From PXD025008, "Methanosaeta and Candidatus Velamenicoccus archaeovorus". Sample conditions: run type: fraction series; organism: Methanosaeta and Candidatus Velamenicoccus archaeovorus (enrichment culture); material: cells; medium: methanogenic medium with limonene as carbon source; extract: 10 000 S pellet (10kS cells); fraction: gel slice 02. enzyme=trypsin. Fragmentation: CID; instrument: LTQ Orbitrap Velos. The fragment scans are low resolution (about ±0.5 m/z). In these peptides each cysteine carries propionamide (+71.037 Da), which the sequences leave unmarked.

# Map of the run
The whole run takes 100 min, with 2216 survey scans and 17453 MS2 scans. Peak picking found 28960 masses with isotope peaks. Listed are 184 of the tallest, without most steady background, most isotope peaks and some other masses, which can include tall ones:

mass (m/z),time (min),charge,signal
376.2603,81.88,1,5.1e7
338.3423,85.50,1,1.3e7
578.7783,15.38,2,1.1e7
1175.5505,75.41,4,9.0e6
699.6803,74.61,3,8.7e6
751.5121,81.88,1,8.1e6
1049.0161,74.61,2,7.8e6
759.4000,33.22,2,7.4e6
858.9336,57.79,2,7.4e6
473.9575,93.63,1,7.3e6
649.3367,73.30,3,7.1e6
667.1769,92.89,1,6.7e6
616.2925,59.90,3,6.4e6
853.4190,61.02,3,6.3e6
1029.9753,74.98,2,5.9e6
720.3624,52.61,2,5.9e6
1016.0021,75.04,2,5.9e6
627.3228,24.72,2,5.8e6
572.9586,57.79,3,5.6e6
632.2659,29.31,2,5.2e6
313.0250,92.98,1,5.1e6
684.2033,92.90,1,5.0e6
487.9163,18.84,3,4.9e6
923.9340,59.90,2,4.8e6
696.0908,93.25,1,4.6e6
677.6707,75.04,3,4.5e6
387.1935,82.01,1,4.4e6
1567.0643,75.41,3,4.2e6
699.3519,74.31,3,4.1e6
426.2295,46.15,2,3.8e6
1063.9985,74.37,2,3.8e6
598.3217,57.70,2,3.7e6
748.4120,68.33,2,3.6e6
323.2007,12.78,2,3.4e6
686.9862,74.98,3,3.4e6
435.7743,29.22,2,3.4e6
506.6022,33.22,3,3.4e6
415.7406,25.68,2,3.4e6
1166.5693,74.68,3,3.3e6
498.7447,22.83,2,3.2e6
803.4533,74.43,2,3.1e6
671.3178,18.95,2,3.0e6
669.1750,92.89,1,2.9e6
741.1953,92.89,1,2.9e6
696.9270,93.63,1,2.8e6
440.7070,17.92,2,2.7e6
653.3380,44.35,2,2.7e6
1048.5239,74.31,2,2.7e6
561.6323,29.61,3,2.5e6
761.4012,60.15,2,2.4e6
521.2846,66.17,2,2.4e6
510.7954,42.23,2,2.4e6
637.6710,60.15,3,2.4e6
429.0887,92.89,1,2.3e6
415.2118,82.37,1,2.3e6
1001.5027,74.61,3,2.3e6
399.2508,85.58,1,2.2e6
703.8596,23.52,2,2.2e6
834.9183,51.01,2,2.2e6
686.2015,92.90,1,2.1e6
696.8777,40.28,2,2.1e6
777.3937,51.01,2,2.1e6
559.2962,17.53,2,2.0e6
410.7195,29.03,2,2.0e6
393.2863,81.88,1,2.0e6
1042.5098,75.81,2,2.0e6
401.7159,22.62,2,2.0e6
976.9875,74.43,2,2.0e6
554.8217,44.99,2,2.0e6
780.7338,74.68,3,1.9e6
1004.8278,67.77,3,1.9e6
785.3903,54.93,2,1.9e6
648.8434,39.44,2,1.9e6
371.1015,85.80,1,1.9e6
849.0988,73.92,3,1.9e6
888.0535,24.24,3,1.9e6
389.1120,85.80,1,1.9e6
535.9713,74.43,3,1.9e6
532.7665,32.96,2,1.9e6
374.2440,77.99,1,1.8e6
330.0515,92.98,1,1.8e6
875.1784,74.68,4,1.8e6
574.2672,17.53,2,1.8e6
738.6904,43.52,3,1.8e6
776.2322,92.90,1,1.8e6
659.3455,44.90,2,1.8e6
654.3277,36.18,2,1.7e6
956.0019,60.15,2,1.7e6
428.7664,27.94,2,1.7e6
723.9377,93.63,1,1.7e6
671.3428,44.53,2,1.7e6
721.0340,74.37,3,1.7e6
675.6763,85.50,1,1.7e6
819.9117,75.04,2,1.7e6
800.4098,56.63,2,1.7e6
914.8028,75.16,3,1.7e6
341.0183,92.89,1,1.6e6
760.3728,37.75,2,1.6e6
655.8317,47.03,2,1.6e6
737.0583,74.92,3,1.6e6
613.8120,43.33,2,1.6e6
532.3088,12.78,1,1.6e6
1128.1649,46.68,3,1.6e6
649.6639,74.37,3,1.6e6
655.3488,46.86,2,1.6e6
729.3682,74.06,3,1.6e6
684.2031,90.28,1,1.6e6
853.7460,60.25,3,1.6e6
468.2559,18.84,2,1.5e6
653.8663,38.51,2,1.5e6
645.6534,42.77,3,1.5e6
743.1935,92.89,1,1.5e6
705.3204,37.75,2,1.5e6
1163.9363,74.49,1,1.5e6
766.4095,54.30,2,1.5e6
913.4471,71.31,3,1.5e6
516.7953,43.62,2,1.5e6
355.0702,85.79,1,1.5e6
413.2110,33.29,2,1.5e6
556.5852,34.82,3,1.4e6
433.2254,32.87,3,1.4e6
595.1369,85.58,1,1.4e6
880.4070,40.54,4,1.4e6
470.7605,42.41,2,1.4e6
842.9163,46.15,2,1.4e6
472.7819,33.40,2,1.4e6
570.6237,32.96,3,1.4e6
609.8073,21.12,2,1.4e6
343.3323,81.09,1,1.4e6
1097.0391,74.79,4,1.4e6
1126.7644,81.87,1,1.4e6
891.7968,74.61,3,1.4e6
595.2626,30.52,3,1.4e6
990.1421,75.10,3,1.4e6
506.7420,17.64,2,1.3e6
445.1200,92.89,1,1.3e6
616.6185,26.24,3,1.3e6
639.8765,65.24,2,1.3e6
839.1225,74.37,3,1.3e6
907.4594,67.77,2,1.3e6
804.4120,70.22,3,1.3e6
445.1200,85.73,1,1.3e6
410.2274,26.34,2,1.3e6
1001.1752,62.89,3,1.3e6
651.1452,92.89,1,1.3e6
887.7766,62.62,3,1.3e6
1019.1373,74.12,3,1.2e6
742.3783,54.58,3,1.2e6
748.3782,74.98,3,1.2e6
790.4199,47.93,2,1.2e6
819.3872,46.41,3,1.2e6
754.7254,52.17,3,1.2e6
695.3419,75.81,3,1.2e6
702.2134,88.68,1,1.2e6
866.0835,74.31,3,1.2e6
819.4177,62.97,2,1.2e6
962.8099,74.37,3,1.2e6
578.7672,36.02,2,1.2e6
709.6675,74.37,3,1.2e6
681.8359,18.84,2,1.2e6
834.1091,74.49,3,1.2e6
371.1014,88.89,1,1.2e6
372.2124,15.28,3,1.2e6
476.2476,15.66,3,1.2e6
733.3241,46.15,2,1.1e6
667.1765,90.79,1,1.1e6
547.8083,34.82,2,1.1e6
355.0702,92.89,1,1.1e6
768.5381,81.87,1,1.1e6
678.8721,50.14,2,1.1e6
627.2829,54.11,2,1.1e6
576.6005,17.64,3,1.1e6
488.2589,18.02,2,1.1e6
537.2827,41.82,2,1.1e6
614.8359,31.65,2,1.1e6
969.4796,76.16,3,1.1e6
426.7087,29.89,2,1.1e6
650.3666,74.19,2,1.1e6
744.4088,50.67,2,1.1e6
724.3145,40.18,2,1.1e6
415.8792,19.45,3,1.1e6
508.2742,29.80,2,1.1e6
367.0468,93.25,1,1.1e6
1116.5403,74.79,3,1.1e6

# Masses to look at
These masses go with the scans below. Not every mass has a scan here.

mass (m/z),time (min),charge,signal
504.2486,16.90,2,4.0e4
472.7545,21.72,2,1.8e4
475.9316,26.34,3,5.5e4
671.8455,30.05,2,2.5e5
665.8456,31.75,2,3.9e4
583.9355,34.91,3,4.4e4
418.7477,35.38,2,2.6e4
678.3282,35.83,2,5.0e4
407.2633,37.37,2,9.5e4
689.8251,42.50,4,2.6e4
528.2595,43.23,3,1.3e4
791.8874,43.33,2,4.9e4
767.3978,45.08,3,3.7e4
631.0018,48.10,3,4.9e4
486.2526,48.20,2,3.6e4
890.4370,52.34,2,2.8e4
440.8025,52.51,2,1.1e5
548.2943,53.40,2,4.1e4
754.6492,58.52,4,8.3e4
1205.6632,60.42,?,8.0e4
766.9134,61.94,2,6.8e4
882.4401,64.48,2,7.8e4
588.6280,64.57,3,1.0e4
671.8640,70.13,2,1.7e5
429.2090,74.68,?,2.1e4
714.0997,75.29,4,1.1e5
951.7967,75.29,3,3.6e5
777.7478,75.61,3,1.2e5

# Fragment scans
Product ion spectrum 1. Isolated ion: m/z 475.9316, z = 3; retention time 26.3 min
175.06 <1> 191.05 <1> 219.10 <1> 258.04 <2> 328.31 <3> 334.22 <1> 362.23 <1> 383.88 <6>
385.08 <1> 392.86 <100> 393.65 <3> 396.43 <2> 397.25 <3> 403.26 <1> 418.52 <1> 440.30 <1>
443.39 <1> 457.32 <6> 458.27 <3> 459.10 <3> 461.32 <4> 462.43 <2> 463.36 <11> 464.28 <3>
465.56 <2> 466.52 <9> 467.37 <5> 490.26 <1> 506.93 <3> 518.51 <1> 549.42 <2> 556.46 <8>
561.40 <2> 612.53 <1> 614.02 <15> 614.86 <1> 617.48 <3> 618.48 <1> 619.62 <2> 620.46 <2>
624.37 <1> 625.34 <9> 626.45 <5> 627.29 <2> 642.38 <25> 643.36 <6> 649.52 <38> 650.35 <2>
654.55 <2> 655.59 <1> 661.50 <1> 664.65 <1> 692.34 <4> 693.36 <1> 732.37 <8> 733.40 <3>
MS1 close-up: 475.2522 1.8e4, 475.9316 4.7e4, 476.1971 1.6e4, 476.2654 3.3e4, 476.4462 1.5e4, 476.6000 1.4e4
Proposed sequence: KADVIDERNPLR - very high, 99%
What each peak is:
328.31,y(5)++
392.86,y(6)++
506.93,y(8)++
556.46,y(9)++
614.02,y(10)++
649.52,y(11)++
642.38,b(6)
397.25,b(4)-NH3
625.34,b(6)-NH3
643.36,b(6) M+1

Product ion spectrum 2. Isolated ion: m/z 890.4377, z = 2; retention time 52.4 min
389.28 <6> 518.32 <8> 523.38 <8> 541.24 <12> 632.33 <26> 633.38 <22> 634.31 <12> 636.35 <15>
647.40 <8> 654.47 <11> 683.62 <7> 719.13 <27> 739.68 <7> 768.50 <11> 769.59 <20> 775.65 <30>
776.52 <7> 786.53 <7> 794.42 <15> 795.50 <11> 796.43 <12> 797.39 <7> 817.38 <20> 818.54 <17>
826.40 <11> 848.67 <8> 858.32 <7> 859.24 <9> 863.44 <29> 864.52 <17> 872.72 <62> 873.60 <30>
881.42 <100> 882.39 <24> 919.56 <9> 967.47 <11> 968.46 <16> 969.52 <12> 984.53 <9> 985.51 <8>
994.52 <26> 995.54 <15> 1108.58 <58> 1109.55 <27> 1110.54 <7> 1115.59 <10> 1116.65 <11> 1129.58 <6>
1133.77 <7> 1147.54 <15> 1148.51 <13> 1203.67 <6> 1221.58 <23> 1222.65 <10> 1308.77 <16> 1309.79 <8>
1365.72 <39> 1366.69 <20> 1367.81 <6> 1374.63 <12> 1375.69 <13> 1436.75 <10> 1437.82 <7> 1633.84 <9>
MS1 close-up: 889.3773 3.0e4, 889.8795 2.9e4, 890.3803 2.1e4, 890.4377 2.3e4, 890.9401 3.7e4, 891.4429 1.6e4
Proposed sequence: ETLAGSLNISM(ox)EELEK - very high, 99%
What each peak is:
389.28,y(3)
518.32,y(4)
647.40,y(5)
794.42,y(6)
994.52,y(8)
1108.58,y(9)
1221.58,y(10)
1308.77,y(11)
1365.72,y(12)
683.62,y(12)++
1436.75,y(13)
719.13,y(13)++
775.65,y(14)++
786.53,b(8)
1133.77,b(11)
1633.84,b(15)
863.44,y(7)-H2O
1203.67,y(10)-H2O
541.24,b(6)-H2O
654.47,b(7)-H2O
768.50,b(8)-H2O
968.46,b(10)-H2O
1115.59,b(11)-H2O
1116.65,b(11)-NH3
1374.63,b(13)-NH3
864.52,y(7)-H2O M+1
995.54,y(8) M+1
1109.55,y(9) M+1
1222.65,y(10) M+1
1309.79,y(11) M+1
1366.69,y(12) M+1
1375.69,b(13)-NH3 M+1
1437.82,y(13) M+1

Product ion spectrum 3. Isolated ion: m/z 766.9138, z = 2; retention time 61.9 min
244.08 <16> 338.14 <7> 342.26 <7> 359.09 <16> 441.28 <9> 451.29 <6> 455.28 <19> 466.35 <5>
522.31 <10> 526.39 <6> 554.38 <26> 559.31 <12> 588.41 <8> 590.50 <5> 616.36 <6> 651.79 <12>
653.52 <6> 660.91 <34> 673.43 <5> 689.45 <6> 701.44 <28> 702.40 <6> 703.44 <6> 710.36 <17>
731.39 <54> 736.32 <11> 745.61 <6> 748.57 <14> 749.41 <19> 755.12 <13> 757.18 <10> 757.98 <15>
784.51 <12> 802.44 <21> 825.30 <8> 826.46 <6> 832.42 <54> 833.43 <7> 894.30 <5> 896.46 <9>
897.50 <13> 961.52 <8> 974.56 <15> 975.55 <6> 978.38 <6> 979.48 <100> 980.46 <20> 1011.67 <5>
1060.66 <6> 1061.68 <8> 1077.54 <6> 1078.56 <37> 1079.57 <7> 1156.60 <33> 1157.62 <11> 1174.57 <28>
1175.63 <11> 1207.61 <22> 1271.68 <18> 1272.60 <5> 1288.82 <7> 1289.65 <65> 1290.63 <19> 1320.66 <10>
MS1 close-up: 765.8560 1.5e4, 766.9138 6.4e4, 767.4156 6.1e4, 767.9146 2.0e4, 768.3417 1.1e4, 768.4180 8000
Proposed sequence: LVIEVFTN(deam)GSIDPK - very high, 99%
What each peak is:
244.08,y(2)
359.09,y(3)
559.31,y(5)
616.36,y(6)
731.39,y(7)
832.42,y(8)
979.48,y(9)
1078.56,y(10)
1207.61,y(11)
1320.66,y(12)
660.91,y(12)++
710.36,y(13)++
455.28,b(4)
554.38,b(5)
701.44,b(6)
802.44,b(7)
974.56,b(9)
1061.68,b(10)
1174.57,b(11)
1289.65,b(12)
342.26,y(3)-NH3
961.52,y(9)-H2O
1060.66,y(10)-H2O
784.51,b(7)-H2O
1156.60,b(11)-H2O
1271.68,b(12)-H2O
526.39,a(5)
673.43,a(6)
757.98,parent-H2O++
702.40,b(6) M+1
833.43,y(8) M+1
975.55,b(9) M+1
980.46,y(9) M+1
1079.57,y(10) M+1
1175.63,b(11) M+1
1290.63,b(12) M+1

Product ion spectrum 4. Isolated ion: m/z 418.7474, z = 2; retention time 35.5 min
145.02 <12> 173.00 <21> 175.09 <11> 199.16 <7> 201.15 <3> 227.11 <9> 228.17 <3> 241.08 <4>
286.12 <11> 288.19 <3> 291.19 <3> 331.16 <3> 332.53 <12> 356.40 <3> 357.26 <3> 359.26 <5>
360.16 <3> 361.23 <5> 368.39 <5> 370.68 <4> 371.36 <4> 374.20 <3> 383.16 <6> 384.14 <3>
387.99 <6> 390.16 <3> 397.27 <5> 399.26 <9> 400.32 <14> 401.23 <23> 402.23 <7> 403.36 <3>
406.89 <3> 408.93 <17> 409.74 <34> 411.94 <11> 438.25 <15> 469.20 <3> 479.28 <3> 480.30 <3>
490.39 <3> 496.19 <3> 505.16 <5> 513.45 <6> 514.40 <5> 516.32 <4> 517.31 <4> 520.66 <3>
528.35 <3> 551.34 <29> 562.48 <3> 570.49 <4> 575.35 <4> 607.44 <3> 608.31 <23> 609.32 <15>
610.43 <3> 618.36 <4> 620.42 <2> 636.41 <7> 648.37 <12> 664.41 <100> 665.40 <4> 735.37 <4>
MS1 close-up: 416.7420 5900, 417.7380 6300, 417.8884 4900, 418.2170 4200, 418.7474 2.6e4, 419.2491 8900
Proposed sequence: TALIFGSK - high, 95%
What each peak is:
291.19,y(3)
438.25,y(4)
551.34,y(5)
664.41,y(6)
735.37,y(7)
173.00,b(2)
286.12,b(3)
399.26,b(4)
528.35,b(5)-H2O
145.02,a(2)
409.74,parent-H2O++
665.40,y(6) M+1

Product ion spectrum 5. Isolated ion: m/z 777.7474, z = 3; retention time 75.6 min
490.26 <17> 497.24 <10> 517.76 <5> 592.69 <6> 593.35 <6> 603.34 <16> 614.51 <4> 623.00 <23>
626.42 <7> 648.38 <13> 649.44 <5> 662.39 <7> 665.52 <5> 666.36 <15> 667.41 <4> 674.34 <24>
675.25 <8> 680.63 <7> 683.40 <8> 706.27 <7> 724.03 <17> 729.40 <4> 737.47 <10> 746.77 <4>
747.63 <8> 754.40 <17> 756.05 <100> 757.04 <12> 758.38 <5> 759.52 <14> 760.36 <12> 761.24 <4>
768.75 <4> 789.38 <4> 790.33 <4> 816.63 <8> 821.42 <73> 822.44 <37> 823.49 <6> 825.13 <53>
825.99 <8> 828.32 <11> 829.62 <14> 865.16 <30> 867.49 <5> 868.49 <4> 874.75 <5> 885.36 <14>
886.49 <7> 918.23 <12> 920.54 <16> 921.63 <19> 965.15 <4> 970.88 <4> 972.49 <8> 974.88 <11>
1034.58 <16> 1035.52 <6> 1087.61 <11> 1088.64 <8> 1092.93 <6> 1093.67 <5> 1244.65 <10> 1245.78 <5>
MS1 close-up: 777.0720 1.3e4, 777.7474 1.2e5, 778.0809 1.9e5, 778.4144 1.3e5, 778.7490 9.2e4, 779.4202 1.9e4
Proposed sequence: IGNVLSVAMSDPLNVFAIDDLK - very high, 99%
What each peak is:
490.26,y(4)
603.34,y(5)
674.34,y(6)
821.42,y(7)
920.54,y(8)
1034.58,y(9)
517.76,y(9)++
1244.65,y(11)
623.00,y(11)++
724.03,y(13)++
789.38,y(14)++
825.13,y(15)++
918.23,y(17)++
974.88,y(18)++
497.24,b(5)
683.40,b(7)
754.40,b(8)
885.36,b(9)
972.49,b(10)
1087.61,b(11)
756.05,b(15)++
829.62,b(16)++
865.16,b(17)++
921.63,b(18)++
666.36,b(7)-NH3
737.47,b(8)-NH3
867.49,b(9)-H2O
667.41,b(7)-NH3 M+1
675.25,y(6) M+1
822.44,y(7) M+1
886.49,b(9) M+1
1035.52,y(9) M+1
1088.64,b(11) M+1
1245.78,y(11) M+1

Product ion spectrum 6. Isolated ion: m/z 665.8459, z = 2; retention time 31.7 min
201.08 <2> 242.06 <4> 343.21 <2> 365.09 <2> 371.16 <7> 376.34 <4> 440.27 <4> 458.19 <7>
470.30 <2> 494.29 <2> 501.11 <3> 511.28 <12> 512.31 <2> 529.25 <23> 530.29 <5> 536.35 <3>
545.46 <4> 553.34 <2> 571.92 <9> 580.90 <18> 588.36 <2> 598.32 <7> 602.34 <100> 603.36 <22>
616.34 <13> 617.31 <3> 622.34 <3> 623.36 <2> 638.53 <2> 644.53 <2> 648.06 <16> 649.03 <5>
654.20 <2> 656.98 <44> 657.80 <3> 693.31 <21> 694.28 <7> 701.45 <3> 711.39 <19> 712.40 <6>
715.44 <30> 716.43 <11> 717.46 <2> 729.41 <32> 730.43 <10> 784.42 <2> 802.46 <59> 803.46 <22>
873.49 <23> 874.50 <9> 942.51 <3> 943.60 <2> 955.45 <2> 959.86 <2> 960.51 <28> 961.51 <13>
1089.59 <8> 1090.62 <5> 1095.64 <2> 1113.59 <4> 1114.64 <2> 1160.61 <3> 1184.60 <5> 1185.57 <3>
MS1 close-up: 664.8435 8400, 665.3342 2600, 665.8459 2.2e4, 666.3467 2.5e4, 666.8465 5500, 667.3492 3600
Proposed sequence: GLAESASLPESAAK - very high, 99%
What each peak is:
376.34,y(4)
602.34,y(6)
715.44,y(7)
802.46,y(8)
873.49,y(9)
960.51,y(10)
1089.59,y(11)
545.46,y(11)++
1160.61,y(12)
580.90,y(12)++
242.06,b(3)
371.16,b(4)
458.19,b(5)
529.25,b(6)
616.34,b(7)
729.41,b(8)
955.45,b(10)
1113.59,b(12)
1184.60,b(13)
784.42,y(8)-H2O
942.51,y(10)-H2O
571.92,y(12)-H2O++
440.27,b(5)-H2O
511.28,b(6)-H2O
598.32,b(7)-H2O
711.39,b(8)-H2O
1095.64,b(12)-H2O
701.45,a(8)
656.98,parent-H2O++
530.29,b(6) M+1
603.36,y(6) M+1
617.31,b(7) M+1
716.43,y(7) M+1
730.43,b(8) M+1
803.46,y(8) M+1
874.50,y(9) M+1
943.60,y(10)-H2O M+1
961.51,y(10) M+1
1090.62,y(11) M+1
1114.64,b(12) M+1
1185.57,b(13) M+1

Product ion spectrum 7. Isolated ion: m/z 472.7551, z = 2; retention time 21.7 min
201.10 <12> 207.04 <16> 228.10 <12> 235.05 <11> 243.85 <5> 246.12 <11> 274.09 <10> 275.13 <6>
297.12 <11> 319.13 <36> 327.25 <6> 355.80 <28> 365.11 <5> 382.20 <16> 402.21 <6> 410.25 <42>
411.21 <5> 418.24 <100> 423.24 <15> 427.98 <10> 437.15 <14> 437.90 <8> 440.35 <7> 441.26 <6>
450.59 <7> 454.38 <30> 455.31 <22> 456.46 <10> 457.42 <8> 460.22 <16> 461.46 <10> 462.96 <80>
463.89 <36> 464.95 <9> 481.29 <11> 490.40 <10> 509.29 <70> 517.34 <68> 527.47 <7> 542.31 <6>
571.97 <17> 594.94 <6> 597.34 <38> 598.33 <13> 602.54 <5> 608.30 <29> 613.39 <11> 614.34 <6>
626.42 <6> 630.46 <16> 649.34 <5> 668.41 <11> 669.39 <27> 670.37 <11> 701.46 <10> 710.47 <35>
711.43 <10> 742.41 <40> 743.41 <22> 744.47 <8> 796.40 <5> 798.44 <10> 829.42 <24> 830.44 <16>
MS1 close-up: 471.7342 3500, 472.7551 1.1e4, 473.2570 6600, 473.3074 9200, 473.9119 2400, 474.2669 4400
Proposed sequence: ENALVVN(deam)GK - high, 95%
What each peak is:
319.13,y(3)
418.24,y(4)
517.34,y(5)
630.46,y(6)
701.46,y(7)
527.47,b(5)
626.42,b(6)
798.44,b(8)
613.39,y(6)-NH3
297.12,b(3)-H2O
410.25,b(4)-H2O
509.29,b(5)-H2O
608.30,b(6)-H2O

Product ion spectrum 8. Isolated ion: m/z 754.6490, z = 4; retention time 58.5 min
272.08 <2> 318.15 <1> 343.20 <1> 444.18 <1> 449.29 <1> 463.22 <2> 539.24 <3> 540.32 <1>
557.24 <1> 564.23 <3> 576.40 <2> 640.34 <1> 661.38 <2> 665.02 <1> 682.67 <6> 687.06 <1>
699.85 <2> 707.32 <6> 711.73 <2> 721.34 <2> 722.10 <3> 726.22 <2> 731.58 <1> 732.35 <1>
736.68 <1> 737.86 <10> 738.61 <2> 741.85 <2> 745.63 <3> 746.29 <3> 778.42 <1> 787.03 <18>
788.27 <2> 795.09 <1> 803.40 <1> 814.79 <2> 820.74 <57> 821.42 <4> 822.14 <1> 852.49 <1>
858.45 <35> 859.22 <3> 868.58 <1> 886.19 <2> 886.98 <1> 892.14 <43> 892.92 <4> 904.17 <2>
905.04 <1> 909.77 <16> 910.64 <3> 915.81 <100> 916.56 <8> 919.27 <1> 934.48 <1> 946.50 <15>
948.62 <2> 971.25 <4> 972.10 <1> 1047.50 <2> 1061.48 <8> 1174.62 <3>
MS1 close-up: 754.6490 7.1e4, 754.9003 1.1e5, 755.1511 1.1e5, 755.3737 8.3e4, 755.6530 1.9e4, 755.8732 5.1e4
Proposed sequence: none found

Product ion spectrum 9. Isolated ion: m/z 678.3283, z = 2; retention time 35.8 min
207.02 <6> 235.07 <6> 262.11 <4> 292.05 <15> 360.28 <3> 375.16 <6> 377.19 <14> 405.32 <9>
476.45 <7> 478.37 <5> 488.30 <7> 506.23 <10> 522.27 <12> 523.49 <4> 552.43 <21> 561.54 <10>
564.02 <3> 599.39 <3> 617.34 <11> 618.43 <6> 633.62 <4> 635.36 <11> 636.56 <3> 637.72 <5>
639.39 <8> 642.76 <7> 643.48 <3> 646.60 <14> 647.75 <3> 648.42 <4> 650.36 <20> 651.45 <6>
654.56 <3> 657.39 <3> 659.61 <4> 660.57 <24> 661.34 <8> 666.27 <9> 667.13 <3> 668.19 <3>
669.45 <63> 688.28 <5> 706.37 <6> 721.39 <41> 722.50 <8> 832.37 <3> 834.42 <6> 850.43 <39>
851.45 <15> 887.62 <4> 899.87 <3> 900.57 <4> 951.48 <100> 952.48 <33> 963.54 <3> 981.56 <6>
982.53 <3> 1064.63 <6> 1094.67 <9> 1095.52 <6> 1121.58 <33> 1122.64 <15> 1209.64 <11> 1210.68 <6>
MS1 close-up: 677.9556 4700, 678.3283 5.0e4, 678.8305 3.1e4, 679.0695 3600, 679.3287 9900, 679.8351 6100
Proposed sequence: AYGLTEAQM(ox)LDK - very high, 99%
What each peak is:
262.11,y(2)
375.16,y(3)
522.27,y(4)
650.36,y(5)
721.39,y(6)
850.43,y(7)
951.48,y(8)
476.45,y(8)++
1064.63,y(9)
1121.58,y(10)
561.54,y(10)++
235.07,b(2)
292.05,b(3)
405.32,b(4)
506.23,b(5)
635.36,b(6)
706.37,b(7)
834.42,b(8)
981.56,b(9)
1094.67,b(10)
1209.64,b(11)
832.37,y(7)-H2O
552.43,y(10)-H2O++
488.30,b(5)-H2O
617.34,b(6)-H2O
688.28,b(7)-H2O
963.54,b(9)-H2O
377.19,a(4)
478.37,a(5)
669.45,parent-H2O++
618.43,b(6)-H2O M+1
651.45,y(5) M+1
722.50,y(6) M+1
851.45,y(7) M+1
952.48,y(8) M+1
982.53,b(9) M+1
1095.52,b(10) M+1
1122.64,y(10) M+1
1210.68,b(11) M+1

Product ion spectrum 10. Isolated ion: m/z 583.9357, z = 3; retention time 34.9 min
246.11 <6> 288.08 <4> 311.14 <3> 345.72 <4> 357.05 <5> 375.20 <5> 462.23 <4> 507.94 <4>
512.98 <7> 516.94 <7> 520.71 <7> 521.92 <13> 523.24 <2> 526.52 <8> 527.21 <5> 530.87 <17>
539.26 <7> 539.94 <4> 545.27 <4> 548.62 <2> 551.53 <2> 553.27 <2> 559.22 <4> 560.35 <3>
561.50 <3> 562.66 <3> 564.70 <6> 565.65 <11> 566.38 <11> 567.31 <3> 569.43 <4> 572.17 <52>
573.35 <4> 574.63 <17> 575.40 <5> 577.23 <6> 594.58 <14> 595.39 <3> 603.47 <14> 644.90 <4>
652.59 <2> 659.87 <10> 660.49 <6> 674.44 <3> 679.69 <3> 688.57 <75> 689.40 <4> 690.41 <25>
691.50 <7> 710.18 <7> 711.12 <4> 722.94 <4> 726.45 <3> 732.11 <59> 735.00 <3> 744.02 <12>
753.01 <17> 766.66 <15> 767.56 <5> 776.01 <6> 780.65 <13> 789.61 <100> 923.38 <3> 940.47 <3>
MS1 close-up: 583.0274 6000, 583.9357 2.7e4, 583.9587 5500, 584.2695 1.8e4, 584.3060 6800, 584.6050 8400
Proposed sequence: unidentified

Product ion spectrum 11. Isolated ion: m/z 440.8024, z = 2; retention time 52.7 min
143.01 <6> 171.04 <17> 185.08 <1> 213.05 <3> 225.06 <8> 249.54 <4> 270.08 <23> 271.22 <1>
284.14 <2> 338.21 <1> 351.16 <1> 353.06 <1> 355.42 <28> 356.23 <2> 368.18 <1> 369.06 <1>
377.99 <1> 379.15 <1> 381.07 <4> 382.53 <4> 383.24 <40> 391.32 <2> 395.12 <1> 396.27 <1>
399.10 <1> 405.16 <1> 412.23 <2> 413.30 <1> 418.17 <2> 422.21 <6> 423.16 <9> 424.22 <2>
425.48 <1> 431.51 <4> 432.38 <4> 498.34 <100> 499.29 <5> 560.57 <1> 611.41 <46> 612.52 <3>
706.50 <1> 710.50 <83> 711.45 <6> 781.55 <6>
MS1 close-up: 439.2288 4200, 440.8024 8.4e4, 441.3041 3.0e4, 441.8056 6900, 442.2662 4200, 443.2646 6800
Proposed sequence: VAVLPLLR - very high, 99%
What each peak is:
498.34,y(4)
611.41,y(5)
710.50,y(6)
781.55,y(7)
391.32,y(7)++
171.04,b(2)
270.08,b(3)
383.24,b(4)
706.50,b(7)
143.01,a(2)
499.29,y(4) M+1
612.52,y(5) M+1
711.45,y(6) M+1

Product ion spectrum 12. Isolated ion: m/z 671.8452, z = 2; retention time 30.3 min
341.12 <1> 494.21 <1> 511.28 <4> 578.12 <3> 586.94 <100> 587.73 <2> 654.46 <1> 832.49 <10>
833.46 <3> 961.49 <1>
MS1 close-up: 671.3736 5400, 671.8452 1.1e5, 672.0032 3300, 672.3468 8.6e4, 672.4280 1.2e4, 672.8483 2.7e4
Proposed sequence: GLPNEPSTSEALK - high, 90%
What each peak is:
832.49,y(8)
586.94,y(11)++
511.28,b(5)
494.21,b(5)-NH3
833.46,y(8) M+1

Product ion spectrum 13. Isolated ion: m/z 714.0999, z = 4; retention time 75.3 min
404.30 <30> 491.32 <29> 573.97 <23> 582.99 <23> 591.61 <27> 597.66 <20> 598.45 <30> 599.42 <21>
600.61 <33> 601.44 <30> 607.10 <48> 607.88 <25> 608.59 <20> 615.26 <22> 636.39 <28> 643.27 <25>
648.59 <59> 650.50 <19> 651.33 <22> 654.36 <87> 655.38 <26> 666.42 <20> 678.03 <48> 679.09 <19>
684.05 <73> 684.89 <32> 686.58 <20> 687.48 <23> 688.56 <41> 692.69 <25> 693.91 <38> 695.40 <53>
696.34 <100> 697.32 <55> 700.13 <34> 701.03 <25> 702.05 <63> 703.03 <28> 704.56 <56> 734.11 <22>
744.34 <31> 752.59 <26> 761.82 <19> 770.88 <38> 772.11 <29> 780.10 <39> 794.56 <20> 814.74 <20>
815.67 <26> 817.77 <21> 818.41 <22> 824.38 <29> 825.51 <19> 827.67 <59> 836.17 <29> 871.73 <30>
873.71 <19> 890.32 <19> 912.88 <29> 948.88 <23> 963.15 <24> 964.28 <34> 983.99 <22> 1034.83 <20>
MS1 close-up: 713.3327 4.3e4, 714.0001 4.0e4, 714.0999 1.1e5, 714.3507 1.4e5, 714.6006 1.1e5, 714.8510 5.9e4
Proposed sequence: YGEAIATFESLIAAESSTTGSIYSGTAR - high, 90%
What each peak is:
404.30,y(4)
491.32,y(5)
654.36,y(6)
744.34,y(15)++
780.10,y(16)++
827.67,b(16)++
963.15,b(19)-H2O++
655.38,y(6) M+1

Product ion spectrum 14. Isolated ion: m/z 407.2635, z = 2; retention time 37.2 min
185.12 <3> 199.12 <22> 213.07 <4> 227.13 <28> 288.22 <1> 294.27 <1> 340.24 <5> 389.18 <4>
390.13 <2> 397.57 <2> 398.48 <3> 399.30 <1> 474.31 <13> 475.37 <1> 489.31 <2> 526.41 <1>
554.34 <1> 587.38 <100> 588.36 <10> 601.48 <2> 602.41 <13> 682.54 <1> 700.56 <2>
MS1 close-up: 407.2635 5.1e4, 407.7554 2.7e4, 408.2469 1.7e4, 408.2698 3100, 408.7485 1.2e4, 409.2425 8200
Proposed sequence: IILGEIR - very high, 98%
What each peak is:
288.22,y(2)
474.31,y(4)
587.38,y(5)
227.13,b(2)
340.24,b(3)
199.12,a(2)
398.48,parent-H2O++
475.37,y(4) M+1
588.36,y(5) M+1

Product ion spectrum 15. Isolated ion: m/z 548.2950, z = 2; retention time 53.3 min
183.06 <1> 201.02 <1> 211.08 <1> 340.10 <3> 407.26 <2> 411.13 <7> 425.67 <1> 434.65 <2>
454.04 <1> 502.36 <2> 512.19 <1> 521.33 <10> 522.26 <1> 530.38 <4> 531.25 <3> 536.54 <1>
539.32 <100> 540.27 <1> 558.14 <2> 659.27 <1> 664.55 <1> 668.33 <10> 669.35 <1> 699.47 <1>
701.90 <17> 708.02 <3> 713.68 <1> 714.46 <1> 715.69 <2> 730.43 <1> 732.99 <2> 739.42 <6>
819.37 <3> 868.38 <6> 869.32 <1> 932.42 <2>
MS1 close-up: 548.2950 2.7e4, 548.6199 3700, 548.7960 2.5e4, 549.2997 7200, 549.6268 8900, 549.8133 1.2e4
Proposed sequence: QVEAFNFLK - very high, 99%
What each peak is:
407.26,y(3)
521.33,y(4)
668.33,y(5)
739.42,y(6)
868.38,y(7)
340.10,b(3)-NH3
411.13,b(4)-NH3
558.14,b(5)-NH3
819.37,b(7)-NH3
932.42,b(8)-NH3
539.32,parent-H2O++
522.26,y(4) M+1
669.35,y(5) M+1
869.32,y(7) M+1

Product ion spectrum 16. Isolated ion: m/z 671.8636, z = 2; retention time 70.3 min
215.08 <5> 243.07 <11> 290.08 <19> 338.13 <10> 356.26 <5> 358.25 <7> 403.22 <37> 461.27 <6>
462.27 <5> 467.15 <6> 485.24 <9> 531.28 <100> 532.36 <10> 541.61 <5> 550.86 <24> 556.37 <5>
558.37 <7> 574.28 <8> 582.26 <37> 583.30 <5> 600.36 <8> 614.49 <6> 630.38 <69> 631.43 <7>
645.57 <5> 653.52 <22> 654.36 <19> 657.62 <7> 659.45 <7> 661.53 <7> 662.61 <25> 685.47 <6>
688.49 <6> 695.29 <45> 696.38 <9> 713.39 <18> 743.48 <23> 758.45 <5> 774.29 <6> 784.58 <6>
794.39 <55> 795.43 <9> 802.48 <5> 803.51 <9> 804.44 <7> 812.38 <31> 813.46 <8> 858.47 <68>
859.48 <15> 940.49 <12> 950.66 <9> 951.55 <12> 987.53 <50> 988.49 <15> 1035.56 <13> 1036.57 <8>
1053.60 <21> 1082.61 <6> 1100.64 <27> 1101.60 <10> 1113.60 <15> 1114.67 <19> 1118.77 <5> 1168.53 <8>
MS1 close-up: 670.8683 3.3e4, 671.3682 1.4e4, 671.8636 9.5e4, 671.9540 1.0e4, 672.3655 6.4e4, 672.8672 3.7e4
Proposed sequence: ELLEDLVQLDR - very high, 99%
What each peak is:
290.08,y(2)
403.22,y(3)
531.28,y(4)
630.38,y(5)
743.48,y(6)
858.47,y(7)
987.53,y(8)
1100.64,y(9)
550.86,y(9)++
243.07,b(2)
356.26,b(3)
485.24,b(4)
600.36,b(5)
713.39,b(6)
812.38,b(7)
940.49,b(8)
1053.60,b(9)
1168.53,b(10)
1082.61,y(9)-H2O
338.13,b(3)-H2O
467.15,b(4)-H2O
582.26,b(5)-H2O
695.29,b(6)-H2O
794.39,b(7)-H2O
1035.56,b(9)-H2O
215.08,a(2)
685.47,a(6)
532.36,y(4) M+1
631.43,y(5) M+1
696.38,b(6)-H2O M+1
795.43,b(7)-H2O M+1
813.46,b(7) M+1
859.48,y(7) M+1
988.49,y(8) M+1
1101.60,y(9) M+1

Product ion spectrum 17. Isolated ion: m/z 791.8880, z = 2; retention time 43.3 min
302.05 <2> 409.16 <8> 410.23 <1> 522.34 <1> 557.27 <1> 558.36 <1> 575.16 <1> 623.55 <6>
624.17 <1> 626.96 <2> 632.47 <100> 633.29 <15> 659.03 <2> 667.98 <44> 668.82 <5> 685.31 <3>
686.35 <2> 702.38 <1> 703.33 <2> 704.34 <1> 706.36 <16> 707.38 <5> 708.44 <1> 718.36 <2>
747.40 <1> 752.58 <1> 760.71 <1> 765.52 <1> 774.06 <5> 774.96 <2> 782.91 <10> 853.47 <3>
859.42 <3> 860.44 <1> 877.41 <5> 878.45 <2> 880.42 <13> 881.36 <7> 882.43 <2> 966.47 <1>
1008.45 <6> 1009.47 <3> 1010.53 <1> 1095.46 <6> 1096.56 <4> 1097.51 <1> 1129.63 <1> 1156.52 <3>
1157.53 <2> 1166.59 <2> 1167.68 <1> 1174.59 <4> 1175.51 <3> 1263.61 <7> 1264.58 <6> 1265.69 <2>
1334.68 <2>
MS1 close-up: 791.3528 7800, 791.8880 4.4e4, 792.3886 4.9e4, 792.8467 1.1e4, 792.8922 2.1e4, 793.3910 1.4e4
Proposed sequence: FTAPASQCPSISFR - very high, 99%
What each peak is:
409.16,y(3)
706.36,y(6)
880.42,y(7)
1008.45,y(8)
1095.46,y(9)
1263.61,y(11)
632.47,y(11)++
667.98,y(12)++
703.33,b(7)
877.41,b(8)
1174.59,b(11)
685.31,b(7)-H2O
859.42,b(8)-H2O
1156.52,b(11)-H2O
782.91,parent-H2O++
410.23,y(3) M+1
704.34,b(7) M+1
707.38,y(6) M+1
860.44,b(8)-H2O M+1
878.45,b(8) M+1
881.36,y(7) M+1
1009.47,y(8) M+1
1096.56,y(9) M+1
1175.51,b(11) M+1
1264.58,y(11) M+1

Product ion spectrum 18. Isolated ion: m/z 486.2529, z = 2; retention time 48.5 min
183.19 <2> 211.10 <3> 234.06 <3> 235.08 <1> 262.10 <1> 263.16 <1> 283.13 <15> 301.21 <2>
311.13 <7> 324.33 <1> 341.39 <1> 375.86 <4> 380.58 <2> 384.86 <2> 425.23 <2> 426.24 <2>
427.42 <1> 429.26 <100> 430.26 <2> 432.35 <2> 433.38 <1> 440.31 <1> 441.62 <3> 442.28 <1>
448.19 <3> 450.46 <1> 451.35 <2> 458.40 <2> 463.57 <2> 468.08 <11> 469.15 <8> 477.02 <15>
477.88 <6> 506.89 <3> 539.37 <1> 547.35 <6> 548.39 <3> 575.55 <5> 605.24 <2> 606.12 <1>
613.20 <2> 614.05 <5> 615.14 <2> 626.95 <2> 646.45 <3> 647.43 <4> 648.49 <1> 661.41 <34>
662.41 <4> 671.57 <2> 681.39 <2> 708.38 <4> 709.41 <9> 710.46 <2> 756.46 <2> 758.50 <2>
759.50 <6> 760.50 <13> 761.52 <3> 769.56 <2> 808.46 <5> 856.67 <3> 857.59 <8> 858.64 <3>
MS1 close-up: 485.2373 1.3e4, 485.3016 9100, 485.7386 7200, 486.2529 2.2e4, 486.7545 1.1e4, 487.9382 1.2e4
Proposed sequence: YFNVFGPK - very high, 99%
What each peak is:
448.19,y(4)
547.35,y(5)
661.41,y(6)
311.13,b(2)
283.13,a(2)
477.02,parent-H2O++
548.39,y(5) M+1
662.41,y(6) M+1

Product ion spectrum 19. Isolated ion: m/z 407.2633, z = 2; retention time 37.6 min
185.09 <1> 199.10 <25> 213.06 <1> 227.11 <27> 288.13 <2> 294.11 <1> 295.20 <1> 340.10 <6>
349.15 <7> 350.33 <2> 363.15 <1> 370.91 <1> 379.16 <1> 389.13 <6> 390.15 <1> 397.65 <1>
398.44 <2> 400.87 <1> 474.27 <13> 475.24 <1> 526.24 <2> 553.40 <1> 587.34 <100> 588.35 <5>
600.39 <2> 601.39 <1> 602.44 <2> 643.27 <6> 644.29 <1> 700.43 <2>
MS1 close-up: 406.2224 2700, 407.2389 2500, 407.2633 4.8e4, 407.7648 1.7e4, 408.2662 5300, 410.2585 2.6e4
Same precursor as scan 14 and at about the same time. Shared peaks include scan 14's b(2), b(3), y(4) and y(5).
Proposed sequence: IILGEIR - very high, 98%
What each peak is:
474.27,y(4)
587.34,y(5)
227.11,b(2)
340.10,b(3)
199.10,a(2)
398.44,parent-H2O++
475.24,y(4) M+1
588.35,y(5) M+1

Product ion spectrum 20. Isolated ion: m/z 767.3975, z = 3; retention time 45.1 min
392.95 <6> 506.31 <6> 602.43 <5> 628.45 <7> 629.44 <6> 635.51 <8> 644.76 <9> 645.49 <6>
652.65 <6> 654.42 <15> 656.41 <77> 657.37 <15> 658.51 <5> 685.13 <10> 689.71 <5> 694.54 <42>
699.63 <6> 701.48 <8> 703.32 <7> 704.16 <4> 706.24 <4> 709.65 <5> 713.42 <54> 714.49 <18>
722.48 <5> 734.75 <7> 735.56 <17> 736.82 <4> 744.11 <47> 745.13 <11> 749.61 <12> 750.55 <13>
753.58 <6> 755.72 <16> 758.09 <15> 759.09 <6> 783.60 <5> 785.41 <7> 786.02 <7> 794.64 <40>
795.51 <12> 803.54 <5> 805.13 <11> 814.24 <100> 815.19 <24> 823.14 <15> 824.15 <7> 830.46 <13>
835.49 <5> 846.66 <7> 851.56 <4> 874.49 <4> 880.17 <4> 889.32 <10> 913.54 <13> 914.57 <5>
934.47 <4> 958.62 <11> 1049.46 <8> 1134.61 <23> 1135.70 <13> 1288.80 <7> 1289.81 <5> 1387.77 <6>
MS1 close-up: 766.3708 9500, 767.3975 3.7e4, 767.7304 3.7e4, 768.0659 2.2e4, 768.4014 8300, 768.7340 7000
Proposed sequence: NDYIETDKPIVVVTGPGPNSGK - high, 90%
What each peak is:
656.41,y(7)
713.42,y(8)
913.54,y(10)
506.31,b(4)
635.51,b(5)
851.56,b(7)
1288.80,b(11)
644.76,b(11)++
1387.77,b(12)
694.54,b(12)++
744.11,b(13)++
794.64,b(14)++
823.14,b(15)++
1049.46,b(20)++
814.24,y(9) or b(15)-H2O++
657.37,y(7) M+1
714.49,y(8) M+1
914.57,y(10) M+1
1289.81,b(11) M+1

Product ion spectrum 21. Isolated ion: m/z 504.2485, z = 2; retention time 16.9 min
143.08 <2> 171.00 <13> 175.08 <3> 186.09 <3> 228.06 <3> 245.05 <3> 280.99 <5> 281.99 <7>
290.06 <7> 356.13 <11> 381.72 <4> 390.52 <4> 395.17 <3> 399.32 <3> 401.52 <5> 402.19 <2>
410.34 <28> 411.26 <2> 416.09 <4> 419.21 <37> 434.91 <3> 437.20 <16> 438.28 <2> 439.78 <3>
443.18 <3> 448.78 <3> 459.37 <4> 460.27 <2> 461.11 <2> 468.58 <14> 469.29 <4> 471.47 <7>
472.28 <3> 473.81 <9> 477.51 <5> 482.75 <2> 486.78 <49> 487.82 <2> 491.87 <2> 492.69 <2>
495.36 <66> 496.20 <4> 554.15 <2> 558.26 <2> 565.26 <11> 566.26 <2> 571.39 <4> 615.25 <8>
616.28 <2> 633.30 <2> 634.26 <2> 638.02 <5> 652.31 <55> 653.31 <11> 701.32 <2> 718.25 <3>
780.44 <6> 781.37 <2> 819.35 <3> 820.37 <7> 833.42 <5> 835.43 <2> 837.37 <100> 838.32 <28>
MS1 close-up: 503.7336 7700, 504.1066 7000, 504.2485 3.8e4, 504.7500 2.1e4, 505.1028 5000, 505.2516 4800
Proposed sequence: AVGQSQFDR - very high, 99%
What each peak is:
175.08,y(1)
290.06,y(2)
437.20,y(3)
565.26,y(4)
652.31,y(5)
780.44,y(6)
837.37,y(7)
468.58,y(8)++
171.00,b(2)
228.06,b(3)
356.13,b(4)
443.18,b(5)
571.39,b(6)
718.25,b(7)
833.42,b(8)
634.26,y(5)-H2O
819.35,y(7)-H2O
820.37,y(7)-NH3
410.34,y(7)-H2O++
554.15,b(6)-NH3
701.32,b(7)-NH3
143.08,a(2)
419.21,y(7)++ or y(3)-H2O
495.36,parent-H2O++
438.28,y(3) M+1
566.26,y(4) M+1
653.31,y(5) M+1
781.37,y(6) M+1
838.32,y(7) M+1

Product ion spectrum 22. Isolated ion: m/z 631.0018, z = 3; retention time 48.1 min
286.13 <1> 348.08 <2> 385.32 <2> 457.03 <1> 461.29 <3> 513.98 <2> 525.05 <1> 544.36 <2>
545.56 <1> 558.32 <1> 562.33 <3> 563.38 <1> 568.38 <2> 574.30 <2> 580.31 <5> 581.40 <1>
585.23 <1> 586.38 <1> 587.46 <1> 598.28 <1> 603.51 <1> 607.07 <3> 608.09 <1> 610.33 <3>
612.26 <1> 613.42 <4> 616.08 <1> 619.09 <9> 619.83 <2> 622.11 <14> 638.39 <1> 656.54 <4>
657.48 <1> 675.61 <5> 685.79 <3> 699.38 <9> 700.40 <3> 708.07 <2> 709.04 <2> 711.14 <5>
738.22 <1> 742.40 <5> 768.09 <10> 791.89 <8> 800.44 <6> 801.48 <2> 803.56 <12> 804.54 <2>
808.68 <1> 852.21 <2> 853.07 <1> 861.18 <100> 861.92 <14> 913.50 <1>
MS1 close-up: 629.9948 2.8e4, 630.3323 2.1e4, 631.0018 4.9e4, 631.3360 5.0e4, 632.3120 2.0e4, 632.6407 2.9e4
Proposed sequence: AVDANAITVN(deam)NKVYELR - moderate, 75% or AVDANAITVNN(deam)KVYELR - very low, 20%
The doubt is over which residue is modified.
What each peak is, assuming the first:
580.31,y(4)
461.29,y(7)++
619.09,y(10)++
675.61,y(11)++
711.14,y(12)++
768.09,y(13)++
803.56,y(14)++
861.18,y(15)++
607.07,b(12)++
656.54,b(13)++
562.33,y(4)-H2O
563.38,y(4)-H2O M+1
581.40,y(4) M+1

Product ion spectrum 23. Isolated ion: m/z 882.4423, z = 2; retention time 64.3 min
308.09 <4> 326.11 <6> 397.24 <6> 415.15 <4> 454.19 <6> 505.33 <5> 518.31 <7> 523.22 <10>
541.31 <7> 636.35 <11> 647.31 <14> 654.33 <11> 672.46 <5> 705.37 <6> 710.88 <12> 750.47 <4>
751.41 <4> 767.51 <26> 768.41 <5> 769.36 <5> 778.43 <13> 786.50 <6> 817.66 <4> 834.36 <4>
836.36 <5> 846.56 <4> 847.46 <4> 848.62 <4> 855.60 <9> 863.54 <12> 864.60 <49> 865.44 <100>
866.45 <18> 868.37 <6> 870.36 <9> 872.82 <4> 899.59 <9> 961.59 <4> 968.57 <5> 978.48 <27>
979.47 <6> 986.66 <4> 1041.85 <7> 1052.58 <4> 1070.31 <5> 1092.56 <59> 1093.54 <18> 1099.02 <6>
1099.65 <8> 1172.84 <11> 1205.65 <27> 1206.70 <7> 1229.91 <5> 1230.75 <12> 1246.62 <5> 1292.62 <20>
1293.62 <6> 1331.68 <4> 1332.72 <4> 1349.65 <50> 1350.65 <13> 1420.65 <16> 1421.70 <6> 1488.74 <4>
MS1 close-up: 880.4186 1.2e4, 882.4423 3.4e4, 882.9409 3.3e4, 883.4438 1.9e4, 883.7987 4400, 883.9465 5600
Compared with scan 2, this peptide measures about 15.99 Da lighter. Recurring here: that scan's b(8), y(4) and y(5). Shifted by that mass: scan 2's y(6) to 778.43, y(8) to 978.48, y(9) to 1092.56, y(10) to 1205.65, y(11) to 1292.62.
Proposed sequence: ETLAGSLNISMEELEK - very high, 99%
What each peak is:
518.31,y(4)
647.31,y(5)
778.43,y(6)
865.44,y(7)
978.48,y(8)
1092.56,y(9)
1205.65,y(10)
1292.62,y(11)
1349.65,y(12)
1420.65,y(13)
710.88,y(13)++
767.51,y(14)++
415.15,b(4)
672.46,b(7)
786.50,b(8)
899.59,b(9)
986.66,b(10)
1246.62,b(12)
1488.74,b(14)
1331.68,y(12)-H2O
1332.72,y(12)-NH3
326.11,b(3)-H2O
397.24,b(4)-H2O
454.19,b(5)-H2O
541.31,b(6)-H2O
654.33,b(7)-H2O
968.57,b(10)-H2O
1099.65,b(11)-H2O
866.45,y(7) M+1
979.47,y(8) M+1
1093.54,y(9) M+1
1206.70,y(10) M+1
1293.62,y(11) M+1
1350.65,y(12) M+1
1421.70,y(13) M+1

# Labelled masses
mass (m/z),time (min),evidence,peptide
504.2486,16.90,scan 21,AVGQSQFDR
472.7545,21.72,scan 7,ENALVVN(deam)GK
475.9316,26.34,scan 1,KADVIDERNPLR
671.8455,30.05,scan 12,GLPNEPSTSEALK
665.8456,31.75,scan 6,GLAESASLPESAAK
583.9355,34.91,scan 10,unknown
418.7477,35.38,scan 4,TALIFGSK
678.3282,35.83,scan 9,AYGLTEAQM(ox)LDK
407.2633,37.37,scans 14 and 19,IILGEIR
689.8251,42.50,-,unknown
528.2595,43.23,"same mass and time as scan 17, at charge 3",FTAPASQCPSISFR
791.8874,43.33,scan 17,FTAPASQCPSISFR
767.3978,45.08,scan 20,NDYIETDKPIVVVTGPGPNSGK
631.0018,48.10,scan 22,AVDANAITVN(deam)NKVYELR (site uncertain)
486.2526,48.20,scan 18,YFNVFGPK
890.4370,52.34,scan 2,ETLAGSLNISM(ox)EELEK
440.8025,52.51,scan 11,VAVLPLLR
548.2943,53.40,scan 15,QVEAFNFLK
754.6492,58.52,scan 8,unknown
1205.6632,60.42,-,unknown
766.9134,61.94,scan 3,LVIEVFTN(deam)GSIDPK
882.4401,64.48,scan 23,ETLAGSLNISMEELEK
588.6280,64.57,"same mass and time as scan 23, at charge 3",ETLAGSLNISMEELEK
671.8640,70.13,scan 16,ELLEDLVQLDR
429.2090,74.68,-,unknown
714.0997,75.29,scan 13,YGEAIATFESLIAAESSTTGSIYSGTAR
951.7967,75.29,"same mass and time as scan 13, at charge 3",YGEAIATFESLIAAESSTTGSIYSGTAR
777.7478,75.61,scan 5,IGNVLSVAMSDPLNVFAIDDLK